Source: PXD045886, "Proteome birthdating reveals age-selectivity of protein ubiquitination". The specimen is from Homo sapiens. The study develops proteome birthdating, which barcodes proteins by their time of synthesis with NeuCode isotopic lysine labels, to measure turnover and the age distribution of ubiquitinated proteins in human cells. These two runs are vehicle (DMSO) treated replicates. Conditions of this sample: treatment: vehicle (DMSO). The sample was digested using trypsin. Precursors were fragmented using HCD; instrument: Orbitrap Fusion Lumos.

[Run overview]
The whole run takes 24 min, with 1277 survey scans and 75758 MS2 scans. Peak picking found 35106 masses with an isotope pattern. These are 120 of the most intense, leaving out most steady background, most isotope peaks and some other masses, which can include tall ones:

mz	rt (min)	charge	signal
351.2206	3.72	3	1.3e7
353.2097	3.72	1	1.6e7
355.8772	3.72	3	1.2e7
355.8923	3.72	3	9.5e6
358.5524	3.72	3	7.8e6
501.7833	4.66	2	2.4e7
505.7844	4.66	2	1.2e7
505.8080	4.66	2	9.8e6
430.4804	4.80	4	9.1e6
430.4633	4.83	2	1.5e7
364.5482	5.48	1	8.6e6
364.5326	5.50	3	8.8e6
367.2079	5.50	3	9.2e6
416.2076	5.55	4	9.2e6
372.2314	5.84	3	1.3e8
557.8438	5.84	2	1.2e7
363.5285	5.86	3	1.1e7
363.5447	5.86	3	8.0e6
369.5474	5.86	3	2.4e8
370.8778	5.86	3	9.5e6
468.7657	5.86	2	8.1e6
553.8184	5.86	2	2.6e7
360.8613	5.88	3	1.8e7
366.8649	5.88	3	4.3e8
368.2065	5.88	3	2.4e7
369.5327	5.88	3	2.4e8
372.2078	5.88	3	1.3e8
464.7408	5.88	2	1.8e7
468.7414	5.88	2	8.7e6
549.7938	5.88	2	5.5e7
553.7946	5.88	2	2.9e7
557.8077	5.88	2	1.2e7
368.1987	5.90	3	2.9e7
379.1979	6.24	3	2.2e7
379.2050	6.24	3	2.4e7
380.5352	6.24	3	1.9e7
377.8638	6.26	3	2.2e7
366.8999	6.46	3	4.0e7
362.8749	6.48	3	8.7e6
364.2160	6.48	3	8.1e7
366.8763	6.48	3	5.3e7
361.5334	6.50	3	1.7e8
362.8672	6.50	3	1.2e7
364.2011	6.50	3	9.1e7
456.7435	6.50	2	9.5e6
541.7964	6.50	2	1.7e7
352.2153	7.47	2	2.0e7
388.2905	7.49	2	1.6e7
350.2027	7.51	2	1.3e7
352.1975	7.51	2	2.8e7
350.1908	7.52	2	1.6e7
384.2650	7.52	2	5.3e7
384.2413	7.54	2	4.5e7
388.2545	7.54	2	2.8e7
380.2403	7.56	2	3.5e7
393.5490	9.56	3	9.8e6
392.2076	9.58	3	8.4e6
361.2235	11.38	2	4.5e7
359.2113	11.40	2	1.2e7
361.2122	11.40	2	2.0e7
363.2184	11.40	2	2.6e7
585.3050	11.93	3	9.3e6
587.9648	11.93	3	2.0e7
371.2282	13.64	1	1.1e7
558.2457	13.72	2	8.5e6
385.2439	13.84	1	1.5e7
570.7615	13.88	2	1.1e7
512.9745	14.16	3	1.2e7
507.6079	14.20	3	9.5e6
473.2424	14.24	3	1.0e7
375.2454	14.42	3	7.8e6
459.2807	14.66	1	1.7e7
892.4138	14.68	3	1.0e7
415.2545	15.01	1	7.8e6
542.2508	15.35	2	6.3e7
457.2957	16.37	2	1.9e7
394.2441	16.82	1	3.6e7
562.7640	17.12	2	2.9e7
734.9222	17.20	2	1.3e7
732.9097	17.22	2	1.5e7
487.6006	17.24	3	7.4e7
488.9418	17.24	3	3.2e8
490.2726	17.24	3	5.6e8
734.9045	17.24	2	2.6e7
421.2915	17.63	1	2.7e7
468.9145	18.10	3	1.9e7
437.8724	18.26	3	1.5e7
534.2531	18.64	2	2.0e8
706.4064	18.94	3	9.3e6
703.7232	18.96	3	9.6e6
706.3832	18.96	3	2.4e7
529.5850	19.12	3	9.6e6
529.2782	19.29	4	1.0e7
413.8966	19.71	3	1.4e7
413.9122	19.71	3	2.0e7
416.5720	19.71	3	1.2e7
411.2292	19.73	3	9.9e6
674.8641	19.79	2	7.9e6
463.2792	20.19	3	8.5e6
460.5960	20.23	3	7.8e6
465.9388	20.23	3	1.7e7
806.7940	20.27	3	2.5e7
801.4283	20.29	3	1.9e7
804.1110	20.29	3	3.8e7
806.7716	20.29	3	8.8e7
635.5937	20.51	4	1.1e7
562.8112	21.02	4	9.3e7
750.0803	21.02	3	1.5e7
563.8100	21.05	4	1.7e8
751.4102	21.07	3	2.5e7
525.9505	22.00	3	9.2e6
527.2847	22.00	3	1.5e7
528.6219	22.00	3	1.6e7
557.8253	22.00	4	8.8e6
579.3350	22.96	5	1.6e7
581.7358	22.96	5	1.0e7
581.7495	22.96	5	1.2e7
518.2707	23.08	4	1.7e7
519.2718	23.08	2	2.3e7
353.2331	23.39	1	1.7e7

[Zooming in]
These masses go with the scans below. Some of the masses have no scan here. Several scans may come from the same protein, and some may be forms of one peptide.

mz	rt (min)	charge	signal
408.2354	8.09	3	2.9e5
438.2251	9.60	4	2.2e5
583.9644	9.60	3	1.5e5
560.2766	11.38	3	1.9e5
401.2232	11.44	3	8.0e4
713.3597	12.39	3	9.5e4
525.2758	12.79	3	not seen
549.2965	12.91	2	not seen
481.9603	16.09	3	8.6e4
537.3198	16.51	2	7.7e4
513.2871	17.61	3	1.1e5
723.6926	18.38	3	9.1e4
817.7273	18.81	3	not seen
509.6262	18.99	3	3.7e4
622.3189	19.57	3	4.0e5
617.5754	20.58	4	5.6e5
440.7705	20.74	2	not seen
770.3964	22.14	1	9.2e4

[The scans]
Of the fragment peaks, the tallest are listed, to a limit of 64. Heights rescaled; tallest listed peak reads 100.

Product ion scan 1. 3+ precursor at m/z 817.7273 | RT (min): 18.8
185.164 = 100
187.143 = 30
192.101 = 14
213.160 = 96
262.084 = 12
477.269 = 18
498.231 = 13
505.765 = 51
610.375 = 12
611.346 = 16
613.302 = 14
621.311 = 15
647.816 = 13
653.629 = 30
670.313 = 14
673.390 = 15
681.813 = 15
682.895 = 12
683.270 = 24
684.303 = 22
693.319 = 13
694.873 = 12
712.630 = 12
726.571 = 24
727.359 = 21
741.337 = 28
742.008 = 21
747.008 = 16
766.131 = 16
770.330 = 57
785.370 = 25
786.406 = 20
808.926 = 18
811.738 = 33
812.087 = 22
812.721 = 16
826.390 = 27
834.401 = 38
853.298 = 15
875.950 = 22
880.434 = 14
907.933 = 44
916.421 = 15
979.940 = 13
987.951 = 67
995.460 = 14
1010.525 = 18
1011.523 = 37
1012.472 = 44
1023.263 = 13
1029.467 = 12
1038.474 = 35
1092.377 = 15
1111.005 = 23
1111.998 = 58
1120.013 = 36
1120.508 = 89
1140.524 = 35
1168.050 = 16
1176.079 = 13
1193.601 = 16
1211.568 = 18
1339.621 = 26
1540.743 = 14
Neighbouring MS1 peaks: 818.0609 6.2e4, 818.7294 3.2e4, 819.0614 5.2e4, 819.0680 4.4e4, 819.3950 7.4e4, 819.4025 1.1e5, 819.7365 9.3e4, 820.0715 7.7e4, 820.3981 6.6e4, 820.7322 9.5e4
What each peak is: 185.164 = a2, 213.160 = b2, 1120.508 = y17^2+ isotope, 987.951 = y15^2+, 770.330 = y6, 1012.472 = y7, 907.933 = y14^2+, 834.401 = y13^2+, 1120.013 = y17^2+, 1140.524 = y8, 1038.474 = y16^2+, 1339.621 = y10, 1111.005 = y17-H2O^2+, 1211.568 = y9, 477.269 = b4, 747.008 = y17^3+, 670.313 = y10^2+, 1029.467 = y16-H2O^2+, 262.084 = internal-TC(cam)
Assignment: VLYTC(cam)FQSIQAQK(gg)SSEYER [very high, 99%]
From: Isoform 3 of Lys-63-specific deubiquitinase BRCC36 (BRCC3, P46736-3)

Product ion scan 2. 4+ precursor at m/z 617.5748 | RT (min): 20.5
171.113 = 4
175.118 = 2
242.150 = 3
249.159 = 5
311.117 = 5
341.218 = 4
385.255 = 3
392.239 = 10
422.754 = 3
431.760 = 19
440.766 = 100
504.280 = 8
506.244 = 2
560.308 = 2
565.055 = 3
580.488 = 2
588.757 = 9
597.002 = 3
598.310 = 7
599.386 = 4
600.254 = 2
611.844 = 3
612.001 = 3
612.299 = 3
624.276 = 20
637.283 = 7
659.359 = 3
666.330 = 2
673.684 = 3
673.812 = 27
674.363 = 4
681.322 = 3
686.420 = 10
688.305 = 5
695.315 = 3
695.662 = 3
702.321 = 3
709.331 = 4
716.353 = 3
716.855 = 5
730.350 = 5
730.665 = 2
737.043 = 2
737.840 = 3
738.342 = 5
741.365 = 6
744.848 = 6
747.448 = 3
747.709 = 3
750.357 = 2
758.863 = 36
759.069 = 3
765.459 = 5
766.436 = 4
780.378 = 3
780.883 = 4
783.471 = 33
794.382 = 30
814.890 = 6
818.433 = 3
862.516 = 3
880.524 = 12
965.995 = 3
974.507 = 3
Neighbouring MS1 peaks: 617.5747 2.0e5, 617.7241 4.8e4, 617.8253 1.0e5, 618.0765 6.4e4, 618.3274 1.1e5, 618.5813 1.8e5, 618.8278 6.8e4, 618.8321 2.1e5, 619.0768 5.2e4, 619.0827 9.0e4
What each peak is: 440.766 = y8^2+, 783.471 = y7, 794.382 = b13^2+, 431.760 = y8-H2O^2+, 880.524 = y8, 686.420 = y6, 392.239 = y7^2+, 765.459 = y7-H2O, 341.218 = internal-AVLG, 171.113 = internal-VA, 599.386 = y5, 862.516 = y8-H2O, 385.255 = y3, 175.118 = y1
Assignment: M(ox)HK(gg)EEHEVAVLGPPPSTILPR [high, 90%]
From: Interferon-induced transmembrane protein 1 (IFITM1, P13164)

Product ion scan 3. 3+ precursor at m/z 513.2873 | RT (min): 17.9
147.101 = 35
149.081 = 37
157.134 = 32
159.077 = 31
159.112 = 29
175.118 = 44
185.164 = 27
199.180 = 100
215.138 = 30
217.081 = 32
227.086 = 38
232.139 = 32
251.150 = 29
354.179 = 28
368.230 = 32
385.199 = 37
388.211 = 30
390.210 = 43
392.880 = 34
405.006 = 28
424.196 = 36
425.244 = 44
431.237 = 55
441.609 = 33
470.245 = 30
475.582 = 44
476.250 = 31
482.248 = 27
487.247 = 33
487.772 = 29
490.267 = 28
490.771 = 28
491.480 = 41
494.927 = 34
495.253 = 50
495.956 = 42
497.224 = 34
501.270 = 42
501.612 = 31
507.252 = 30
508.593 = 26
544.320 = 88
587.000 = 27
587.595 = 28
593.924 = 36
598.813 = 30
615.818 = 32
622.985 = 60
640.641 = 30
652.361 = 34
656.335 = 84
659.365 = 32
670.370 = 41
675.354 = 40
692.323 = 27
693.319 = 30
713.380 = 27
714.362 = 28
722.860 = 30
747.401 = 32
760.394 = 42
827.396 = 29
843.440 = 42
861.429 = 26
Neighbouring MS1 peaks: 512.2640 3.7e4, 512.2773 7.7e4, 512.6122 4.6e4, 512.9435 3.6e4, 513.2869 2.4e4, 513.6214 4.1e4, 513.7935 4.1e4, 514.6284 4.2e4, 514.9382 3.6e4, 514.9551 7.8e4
What each peak is: 544.320 = y5, 656.335 = y6-NH3, 431.237 = y4, 175.118 = y1, 843.440 = y8-H2O, 760.394 = y7, 251.150 = b2, 487.772 = y9^2+
Assignment: HLK(gg)ALTSELANAR [very high, 99%]
From: Moesin (MSN, P26038)

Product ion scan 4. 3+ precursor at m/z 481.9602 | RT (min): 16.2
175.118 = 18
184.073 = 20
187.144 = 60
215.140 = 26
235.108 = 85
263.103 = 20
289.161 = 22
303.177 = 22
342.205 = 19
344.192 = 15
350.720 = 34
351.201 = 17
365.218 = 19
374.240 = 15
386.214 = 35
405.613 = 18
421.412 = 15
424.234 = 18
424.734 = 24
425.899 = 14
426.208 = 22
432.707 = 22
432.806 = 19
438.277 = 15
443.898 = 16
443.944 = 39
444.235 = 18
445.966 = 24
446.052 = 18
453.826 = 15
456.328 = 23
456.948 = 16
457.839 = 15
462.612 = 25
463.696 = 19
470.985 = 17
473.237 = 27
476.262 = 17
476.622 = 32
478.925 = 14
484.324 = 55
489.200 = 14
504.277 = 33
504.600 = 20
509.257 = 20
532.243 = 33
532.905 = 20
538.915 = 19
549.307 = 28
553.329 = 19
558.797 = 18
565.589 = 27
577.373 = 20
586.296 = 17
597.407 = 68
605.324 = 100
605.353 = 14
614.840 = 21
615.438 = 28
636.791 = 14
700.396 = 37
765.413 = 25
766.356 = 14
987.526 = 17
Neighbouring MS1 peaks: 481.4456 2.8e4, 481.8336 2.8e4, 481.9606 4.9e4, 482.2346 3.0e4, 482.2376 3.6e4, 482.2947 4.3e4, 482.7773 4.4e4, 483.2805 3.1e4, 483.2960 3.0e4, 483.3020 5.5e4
What each peak is: 605.324 = y5, 597.407 = b5, 484.324 = b4, 504.277 = y4, 456.328 = a4, 424.234 = y6^2+, 175.118 = y1
Assignment: RTLLIK(gg)TVETR [very high, 99%]
From: Vimentin (VIM, P08670)

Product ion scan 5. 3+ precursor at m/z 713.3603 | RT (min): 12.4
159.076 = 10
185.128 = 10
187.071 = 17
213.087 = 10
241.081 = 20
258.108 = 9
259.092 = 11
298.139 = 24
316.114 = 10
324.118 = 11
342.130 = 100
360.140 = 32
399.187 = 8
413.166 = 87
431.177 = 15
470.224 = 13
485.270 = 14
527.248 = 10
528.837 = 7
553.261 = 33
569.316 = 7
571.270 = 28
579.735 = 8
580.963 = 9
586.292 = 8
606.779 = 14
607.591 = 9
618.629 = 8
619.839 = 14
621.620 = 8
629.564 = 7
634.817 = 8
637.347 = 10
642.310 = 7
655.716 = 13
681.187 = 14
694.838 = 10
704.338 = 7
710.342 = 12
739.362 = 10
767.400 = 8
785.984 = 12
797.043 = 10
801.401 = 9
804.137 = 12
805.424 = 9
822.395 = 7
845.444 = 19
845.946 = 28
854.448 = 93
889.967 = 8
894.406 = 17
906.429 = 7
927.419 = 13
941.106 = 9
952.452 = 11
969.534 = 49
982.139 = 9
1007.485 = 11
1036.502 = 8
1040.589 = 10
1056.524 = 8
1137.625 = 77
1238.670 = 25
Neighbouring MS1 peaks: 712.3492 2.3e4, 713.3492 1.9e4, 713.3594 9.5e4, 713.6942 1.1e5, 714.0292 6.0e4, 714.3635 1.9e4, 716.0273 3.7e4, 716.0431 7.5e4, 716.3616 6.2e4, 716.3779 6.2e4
What each peak is: 342.130 = b3-H2O, 854.448 = y16^2+, 413.166 = b4-H2O, 1137.625 = y10, 969.534 = y8, 360.140 = b3, 571.270 = internal-PAETAT, 845.946 = y16-H2O^2+ isotope, 1238.670 = y11, 298.139 = internal-PAE, 241.081 = b2-H2O, 845.444 = y16-H2O^2+, 431.177 = b4, 619.839 = y11^2+, 485.270 = y8^2+, 470.224 = internal-PAETA, 259.092 = b2, 399.187 = internal-ETAP, 889.967 = y17^2+, 569.316 = y10^2+
Assignment: (ac)-SETAPAETATPAPVEKSPAK(gg) [high, 85%] / (ac)-SETAPAETATPAPVEK(gg)SPAK [very low, 5%]
The site of the modification is ambiguous.
From: Histone H1.5 (H1-5, P16401)

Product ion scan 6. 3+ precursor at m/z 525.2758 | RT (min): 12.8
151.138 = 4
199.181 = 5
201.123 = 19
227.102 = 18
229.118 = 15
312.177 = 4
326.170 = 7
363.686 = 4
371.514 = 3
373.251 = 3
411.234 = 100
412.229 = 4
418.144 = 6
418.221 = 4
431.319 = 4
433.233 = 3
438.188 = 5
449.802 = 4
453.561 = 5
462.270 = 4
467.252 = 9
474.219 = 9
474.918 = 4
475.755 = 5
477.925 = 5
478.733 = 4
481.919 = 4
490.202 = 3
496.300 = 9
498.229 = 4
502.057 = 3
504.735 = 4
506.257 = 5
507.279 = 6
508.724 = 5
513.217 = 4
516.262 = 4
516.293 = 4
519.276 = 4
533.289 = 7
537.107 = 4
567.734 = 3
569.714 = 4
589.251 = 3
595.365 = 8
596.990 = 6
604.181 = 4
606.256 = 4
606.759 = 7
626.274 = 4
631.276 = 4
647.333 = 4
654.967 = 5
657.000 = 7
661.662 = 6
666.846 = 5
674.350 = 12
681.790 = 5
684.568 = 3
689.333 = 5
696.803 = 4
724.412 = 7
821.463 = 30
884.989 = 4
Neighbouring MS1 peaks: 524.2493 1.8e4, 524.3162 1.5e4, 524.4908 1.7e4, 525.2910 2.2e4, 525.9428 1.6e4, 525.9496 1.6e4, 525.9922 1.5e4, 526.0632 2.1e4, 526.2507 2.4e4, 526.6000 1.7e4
What each peak is: none
Assignment: no peptide assigned

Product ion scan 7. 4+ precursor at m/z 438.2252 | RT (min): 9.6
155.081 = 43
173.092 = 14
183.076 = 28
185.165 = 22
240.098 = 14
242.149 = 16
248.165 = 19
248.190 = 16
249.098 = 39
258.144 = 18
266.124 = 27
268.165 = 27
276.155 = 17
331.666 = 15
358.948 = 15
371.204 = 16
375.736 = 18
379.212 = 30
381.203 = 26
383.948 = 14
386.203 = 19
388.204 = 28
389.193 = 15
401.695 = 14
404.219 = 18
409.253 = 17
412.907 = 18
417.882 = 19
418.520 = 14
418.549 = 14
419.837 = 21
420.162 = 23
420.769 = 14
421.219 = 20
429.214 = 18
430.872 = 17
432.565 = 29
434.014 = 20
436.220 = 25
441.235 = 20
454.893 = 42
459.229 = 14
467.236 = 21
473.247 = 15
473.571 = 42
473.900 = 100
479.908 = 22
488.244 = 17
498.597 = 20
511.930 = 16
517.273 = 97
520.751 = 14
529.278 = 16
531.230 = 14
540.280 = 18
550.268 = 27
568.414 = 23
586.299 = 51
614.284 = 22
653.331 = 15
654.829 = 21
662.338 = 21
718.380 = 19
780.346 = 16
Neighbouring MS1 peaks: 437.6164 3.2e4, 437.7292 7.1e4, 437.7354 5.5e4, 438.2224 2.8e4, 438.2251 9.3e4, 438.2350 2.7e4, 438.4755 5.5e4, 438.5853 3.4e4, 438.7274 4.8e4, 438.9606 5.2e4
What each peak is: 517.273 = y12^3+, 586.299 = y9^2+, 388.204 = y12^4+, 183.076 = b2-H2O, 654.829 = y10^2+, 386.203 = y3-H2O, 404.219 = y3, 258.144 = y2-H2O, 276.155 = y2, 173.092 = a2
Assignment: EAIQHPADEK(gg)LQEK [high, 90%]
From: CYFIP-related Rac1 interactor B (CYRIB, Q9NUQ9)

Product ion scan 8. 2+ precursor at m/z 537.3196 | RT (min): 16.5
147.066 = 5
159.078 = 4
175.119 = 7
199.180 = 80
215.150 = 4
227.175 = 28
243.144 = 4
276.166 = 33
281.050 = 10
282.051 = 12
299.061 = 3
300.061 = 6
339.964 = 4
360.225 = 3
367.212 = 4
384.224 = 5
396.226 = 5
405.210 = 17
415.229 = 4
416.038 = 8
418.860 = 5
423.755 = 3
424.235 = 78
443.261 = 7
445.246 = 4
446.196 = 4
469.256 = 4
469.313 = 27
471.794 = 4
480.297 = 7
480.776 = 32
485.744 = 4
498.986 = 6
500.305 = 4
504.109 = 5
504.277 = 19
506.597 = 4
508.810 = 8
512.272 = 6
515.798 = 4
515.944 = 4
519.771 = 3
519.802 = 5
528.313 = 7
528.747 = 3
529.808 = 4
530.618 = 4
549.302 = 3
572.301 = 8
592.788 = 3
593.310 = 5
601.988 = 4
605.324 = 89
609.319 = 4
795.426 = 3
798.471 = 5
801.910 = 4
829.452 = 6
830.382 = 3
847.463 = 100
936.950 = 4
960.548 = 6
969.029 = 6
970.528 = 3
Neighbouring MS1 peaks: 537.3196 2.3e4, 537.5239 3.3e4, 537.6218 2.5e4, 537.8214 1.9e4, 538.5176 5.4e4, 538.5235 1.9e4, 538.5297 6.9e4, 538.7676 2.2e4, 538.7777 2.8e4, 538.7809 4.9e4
Compared with scan 4, this peptide measures about 370.23 Da lighter. The peaks in common include that scan's y1, y4, y5 and y6^2+. Moved by the same mass: that scan's b5 to 227.175 (b2 here).
What each peak is: 847.463 = y6, 605.324 = y5, 199.180 = a2, 424.235 = y6^2+, 276.166 = y2, 480.776 = y7^2+, 227.175 = b2, 469.313 = b3, 504.277 = y4, 405.210 = y3, 572.301 = internal-K(gg)TVE, 528.313 = precursor-H2O^2+, 443.261 = internal-K(gg)TV, 175.119 = y1, 960.548 = y7, 829.452 = y6-H2O, 798.471 = b6, 415.229 = y6-H2O^2+
Assignment: LIK(gg)TVETR [very high, 99%]
From: Vimentin (VIM, P08670)

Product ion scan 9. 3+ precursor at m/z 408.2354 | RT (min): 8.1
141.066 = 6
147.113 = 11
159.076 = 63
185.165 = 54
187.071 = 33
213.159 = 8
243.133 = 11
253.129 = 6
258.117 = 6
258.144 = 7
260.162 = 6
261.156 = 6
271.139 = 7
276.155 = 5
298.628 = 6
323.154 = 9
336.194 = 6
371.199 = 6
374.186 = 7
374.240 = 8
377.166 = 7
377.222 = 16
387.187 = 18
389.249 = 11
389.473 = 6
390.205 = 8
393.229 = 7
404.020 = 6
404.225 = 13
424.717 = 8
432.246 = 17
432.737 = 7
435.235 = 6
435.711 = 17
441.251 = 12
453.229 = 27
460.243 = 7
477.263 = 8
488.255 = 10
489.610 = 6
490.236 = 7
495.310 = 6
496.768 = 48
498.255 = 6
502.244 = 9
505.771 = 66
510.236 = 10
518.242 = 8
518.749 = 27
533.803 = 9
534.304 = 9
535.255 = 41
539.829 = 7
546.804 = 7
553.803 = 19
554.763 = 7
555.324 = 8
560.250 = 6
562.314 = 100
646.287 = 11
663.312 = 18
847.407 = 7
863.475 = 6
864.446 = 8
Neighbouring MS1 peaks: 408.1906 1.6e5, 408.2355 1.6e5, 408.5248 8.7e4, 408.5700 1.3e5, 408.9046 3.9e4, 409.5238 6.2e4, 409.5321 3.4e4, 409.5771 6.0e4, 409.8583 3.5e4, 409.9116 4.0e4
What each peak is: 562.314 = y8^2+, 505.771 = y7^2+, 185.165 = a2, 496.768 = y7-H2O^2+, 453.229 = b4-NH3, 553.803 = y8-NH3^2+, 377.222 = y5^2+, 441.251 = y6^2+, 147.113 = y1, 243.133 = internal-LE, 213.159 = b2, 374.240 = y3, 432.737 = y6-NH3^2+, 261.156 = y2
Assignment: VLEQHK(gg)LNK [high, 95%]
From: Moesin (MSN, P26038)

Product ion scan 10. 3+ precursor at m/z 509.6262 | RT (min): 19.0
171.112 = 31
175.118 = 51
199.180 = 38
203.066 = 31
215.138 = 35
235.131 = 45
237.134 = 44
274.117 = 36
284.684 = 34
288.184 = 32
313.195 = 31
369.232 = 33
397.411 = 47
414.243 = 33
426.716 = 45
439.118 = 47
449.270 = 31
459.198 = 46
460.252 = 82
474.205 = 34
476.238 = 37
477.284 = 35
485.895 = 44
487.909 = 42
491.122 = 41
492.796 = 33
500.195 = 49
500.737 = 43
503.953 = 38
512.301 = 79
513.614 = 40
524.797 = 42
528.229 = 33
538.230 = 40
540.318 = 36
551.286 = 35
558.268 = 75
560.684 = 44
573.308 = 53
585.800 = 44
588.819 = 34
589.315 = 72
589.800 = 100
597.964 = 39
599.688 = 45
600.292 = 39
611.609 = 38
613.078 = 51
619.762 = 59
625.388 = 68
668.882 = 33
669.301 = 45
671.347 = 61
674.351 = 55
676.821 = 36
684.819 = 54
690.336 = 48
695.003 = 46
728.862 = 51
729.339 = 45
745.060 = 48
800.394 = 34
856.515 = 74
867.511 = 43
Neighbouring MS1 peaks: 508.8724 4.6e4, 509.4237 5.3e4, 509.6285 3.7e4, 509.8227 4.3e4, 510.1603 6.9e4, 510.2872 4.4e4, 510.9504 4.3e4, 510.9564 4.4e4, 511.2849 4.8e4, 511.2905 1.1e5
What each peak is: 589.800 = b10^2+, 558.268 = b5, 856.515 = y7, 671.347 = b6, 459.198 = b4, 503.953 = precursor-NH3^3+, 800.394 = b7
Assignment: HTGYVIELQHVVK(+4) [very low, 30%]
From: Glutamine--tRNA ligase (QARS1, P47897), if the peptide is right

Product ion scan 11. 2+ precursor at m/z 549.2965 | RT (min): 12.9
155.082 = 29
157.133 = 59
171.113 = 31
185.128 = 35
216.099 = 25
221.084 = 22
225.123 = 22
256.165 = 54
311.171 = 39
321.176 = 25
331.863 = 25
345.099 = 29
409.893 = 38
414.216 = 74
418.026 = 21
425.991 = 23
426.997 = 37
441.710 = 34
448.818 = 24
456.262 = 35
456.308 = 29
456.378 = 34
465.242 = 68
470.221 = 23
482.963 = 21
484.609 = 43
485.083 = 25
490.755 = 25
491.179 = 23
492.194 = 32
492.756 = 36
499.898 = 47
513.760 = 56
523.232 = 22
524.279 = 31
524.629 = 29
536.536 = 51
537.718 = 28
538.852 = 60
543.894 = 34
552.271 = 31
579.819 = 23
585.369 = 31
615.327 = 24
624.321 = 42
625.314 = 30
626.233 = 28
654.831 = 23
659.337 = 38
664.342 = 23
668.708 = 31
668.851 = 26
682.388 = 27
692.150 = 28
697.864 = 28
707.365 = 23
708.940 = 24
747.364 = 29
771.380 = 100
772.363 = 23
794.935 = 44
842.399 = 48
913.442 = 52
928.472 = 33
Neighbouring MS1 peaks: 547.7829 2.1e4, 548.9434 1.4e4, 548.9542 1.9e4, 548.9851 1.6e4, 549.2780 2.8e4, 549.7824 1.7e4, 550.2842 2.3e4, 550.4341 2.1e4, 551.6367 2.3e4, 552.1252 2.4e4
What each peak is: none
Assignment: no reliable match

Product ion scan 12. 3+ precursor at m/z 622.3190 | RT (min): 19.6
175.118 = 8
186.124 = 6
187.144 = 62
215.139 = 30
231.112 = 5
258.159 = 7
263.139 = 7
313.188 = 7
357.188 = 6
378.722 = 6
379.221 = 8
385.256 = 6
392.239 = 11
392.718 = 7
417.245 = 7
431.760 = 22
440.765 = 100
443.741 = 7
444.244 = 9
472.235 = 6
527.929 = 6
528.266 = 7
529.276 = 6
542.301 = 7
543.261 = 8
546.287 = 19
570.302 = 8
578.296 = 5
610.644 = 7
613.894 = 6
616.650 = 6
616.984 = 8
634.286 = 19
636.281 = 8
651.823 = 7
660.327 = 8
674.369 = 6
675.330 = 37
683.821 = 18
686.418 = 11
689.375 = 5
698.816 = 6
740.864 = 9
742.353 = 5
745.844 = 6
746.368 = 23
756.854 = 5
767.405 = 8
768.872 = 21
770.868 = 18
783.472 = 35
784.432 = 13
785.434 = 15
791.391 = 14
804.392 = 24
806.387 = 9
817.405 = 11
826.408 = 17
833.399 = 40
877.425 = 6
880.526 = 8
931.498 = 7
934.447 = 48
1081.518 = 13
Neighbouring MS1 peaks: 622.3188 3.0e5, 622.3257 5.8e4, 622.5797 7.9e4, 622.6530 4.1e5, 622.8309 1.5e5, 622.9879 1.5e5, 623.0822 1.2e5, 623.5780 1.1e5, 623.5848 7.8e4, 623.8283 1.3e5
What each peak is: 187.144 = a2, 934.447 = y8, 833.399 = y7, 675.330 = y5, 215.139 = b2, 746.368 = y6, 546.287 = y4, 784.432 = b6, 1081.518 = y9, 660.327 = b11^2+, 767.405 = b6-NH3, 175.118 = y1, 570.302 = internal-NK(gg)NV, 651.823 = b11-NH3^2+, 392.718 = b6^2+, 417.245 = y3, 931.498 = b7, 357.188 = internal-NK(gg)
Assignment: TLNK(gg)NVFTSAEELER [very high, 99%]
From: Protein eva-1 homolog A (EVA1A, Q9H8M9)

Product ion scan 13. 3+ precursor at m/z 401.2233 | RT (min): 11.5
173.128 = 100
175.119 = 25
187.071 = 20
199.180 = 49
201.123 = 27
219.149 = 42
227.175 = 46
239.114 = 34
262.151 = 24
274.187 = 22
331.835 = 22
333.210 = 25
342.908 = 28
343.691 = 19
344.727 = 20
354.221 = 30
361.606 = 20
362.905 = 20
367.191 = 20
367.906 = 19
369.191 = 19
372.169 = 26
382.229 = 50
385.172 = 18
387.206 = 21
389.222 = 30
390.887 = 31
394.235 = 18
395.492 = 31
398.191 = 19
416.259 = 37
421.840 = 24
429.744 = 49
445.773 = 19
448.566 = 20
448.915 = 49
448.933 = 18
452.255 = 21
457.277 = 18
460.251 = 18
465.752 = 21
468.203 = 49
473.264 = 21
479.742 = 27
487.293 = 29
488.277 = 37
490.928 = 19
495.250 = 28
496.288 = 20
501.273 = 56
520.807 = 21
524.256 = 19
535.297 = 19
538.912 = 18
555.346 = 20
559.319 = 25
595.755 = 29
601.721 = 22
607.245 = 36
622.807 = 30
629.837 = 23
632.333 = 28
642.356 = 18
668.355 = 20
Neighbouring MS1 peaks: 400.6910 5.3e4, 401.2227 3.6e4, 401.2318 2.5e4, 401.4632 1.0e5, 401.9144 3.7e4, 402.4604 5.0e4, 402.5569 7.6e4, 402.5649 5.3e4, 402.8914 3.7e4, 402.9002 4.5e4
What each peak is: 173.128 = a2, 501.273 = y8^2+, 201.123 = b2, 559.319 = y5, 175.119 = y1, 274.187 = y2, 465.752 = y7^2+, 460.251 = y4
Assignment: TVAEK(gg)VDAVR [very high, 98%]
From: Isoform 3 of Lys-63-specific deubiquitinase BRCC36 (BRCC3, P46736-3) (or a close relative)

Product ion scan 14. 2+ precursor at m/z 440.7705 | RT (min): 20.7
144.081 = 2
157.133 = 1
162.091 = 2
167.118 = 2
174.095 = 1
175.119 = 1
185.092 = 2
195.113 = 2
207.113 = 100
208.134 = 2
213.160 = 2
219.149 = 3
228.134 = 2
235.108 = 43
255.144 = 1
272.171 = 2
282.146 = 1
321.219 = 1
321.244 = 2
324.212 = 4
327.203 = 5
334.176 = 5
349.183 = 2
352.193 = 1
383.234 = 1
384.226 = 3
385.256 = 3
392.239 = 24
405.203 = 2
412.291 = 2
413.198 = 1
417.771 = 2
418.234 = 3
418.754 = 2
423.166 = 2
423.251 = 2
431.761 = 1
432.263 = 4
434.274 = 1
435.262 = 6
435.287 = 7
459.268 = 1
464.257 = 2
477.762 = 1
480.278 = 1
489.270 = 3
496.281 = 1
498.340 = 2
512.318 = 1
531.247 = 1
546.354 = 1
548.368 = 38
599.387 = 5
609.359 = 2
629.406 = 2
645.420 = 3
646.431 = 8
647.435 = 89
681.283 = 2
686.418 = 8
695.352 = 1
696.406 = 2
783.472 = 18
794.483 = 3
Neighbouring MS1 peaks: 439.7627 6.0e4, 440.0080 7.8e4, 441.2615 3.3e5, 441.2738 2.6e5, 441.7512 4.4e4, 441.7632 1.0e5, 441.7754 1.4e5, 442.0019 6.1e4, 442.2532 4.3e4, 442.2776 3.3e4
Compared with scan 2, the neutral mass is about 1586.74 Da lighter. The peaks in common include that scan's y1, y3, y5, y6, y7 and y7^2+.
What each peak is: 392.239 = y7^2+, 783.472 = y7, 686.418 = y6, 599.387 = y5, 385.256 = y3, 195.113 = b2, 498.340 = y4, 272.171 = y2, 609.359 = b6, 167.118 = a2, 175.119 = y1, 496.281 = b5, 431.761 = precursor-H2O^2+, 255.144 = y2-NH3, 282.146 = b3, 383.234 = y7-H2O^2+
Assignment: PPSTILPR [high, 85%]
From: Interferon-induced transmembrane protein 1 (IFITM1, P13164) (or a close relative)

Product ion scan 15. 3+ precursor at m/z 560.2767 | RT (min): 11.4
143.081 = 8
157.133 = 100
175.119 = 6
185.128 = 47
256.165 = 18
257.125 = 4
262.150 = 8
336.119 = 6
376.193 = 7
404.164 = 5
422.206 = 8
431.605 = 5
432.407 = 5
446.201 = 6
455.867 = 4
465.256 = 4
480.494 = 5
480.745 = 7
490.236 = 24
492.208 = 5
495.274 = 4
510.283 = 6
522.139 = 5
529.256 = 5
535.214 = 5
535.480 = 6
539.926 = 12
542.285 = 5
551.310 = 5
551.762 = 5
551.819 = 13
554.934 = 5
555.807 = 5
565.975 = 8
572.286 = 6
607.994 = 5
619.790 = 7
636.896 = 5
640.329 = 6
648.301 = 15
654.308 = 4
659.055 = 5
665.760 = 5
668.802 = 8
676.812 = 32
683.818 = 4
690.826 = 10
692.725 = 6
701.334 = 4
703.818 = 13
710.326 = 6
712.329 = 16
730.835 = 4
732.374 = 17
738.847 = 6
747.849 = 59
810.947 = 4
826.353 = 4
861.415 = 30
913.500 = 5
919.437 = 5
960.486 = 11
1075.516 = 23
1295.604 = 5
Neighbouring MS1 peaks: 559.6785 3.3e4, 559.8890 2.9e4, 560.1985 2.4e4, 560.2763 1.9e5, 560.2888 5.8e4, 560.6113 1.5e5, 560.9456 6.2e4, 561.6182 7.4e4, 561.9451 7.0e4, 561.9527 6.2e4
What each peak is: 157.133 = a2, 747.849 = y13^2+, 185.128 = b2, 676.812 = y11^2+, 861.415 = y6, 490.236 = y4, 1075.516 = y8, 256.165 = b3, 732.374 = y5, 712.329 = y12^2+, 648.301 = y10^2+, 703.818 = y12-NH3^2+, 960.486 = y7, 143.081 = internal-AA, 422.206 = y6-H2O^2+, 262.150 = y2, 619.790 = y9^2+, 376.193 = y3, 480.745 = y7^2+, 336.119 = internal-GYD, 175.119 = y1, 738.847 = y13-H2O^2+, 529.256 = y8-H2O^2+, 1295.604 = y10, 257.125 = internal-AAGG
Assignment: ALAAGGYDVEK(gg)NNSR [very high, 99%]
From: Histone H1.5 (H1-5, P16401)

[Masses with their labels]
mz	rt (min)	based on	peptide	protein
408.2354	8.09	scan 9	VLEQHK(gg)LNK	MSN
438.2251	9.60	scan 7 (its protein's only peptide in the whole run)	EAIQHPADEK(gg)LQEK	CYRIB (rests on one peptide)
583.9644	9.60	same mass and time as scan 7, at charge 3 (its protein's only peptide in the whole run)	EAIQHPADEK(gg)LQEK	CYRIB (rests on one peptide)
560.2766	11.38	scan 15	ALAAGGYDVEK(gg)NNSR	H1-5
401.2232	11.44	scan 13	TVAEK(gg)VDAVR	BRCC3 (or a close relative)
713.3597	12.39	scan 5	(ac)-SETAPAETATPAPVEKSPAK(gg) (site uncertain)	H1-5
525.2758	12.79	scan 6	unlabelled	-
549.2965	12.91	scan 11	unlabelled	-
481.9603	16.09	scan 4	RTLLIK(gg)TVETR	VIM
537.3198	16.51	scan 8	LIK(gg)TVETR	VIM
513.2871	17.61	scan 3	HLK(gg)ALTSELANAR	MSN
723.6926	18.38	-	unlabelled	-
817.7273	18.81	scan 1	VLYTC(cam)FQSIQAQK(gg)SSEYER	BRCC3
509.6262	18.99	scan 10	HTGYVIELQHVVK(+4) (only a guess)	QARS1, if the peptide is right
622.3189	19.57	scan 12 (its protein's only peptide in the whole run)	TLNK(gg)NVFTSAEELER	EVA1A (rests on one peptide)
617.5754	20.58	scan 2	M(ox)HK(gg)EEHEVAVLGPPPSTILPR	IFITM1
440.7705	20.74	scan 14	PPSTILPR	IFITM1 (or a close relative)
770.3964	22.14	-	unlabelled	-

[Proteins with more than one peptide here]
- Scans 1 and 13: 2 peptides of Isoform 3 of Lys-63-specific deubiquitinase BRCC36 (BRCC3, P46736-3). These scans cover residues 62-71 and 169-187 of its 292 residues. 1 of the peptides could also come from a close relative.
- Scans 2 and 14: 2 peptides of Interferon-induced transmembrane protein 1 (IFITM1, P13164). These scans cover residues 1-21 of its 125 residues. 1 of the peptides could also come from a close relative.
- Scans 3 and 9: 2 peptides of Moesin (MSN, P26038). These scans cover residues 157-165 and 521-533 of its 577 residues.
- Scans 4 and 8: 2 peptides of Vimentin (VIM, P08670). These scans cover residues 440-450 of its 466 residues.
- Scans 5 and 15: 2 peptides of Histone H1.5 (H1-5, P16401). These scans cover residues 2-21 and 68-82 of its 226 residues.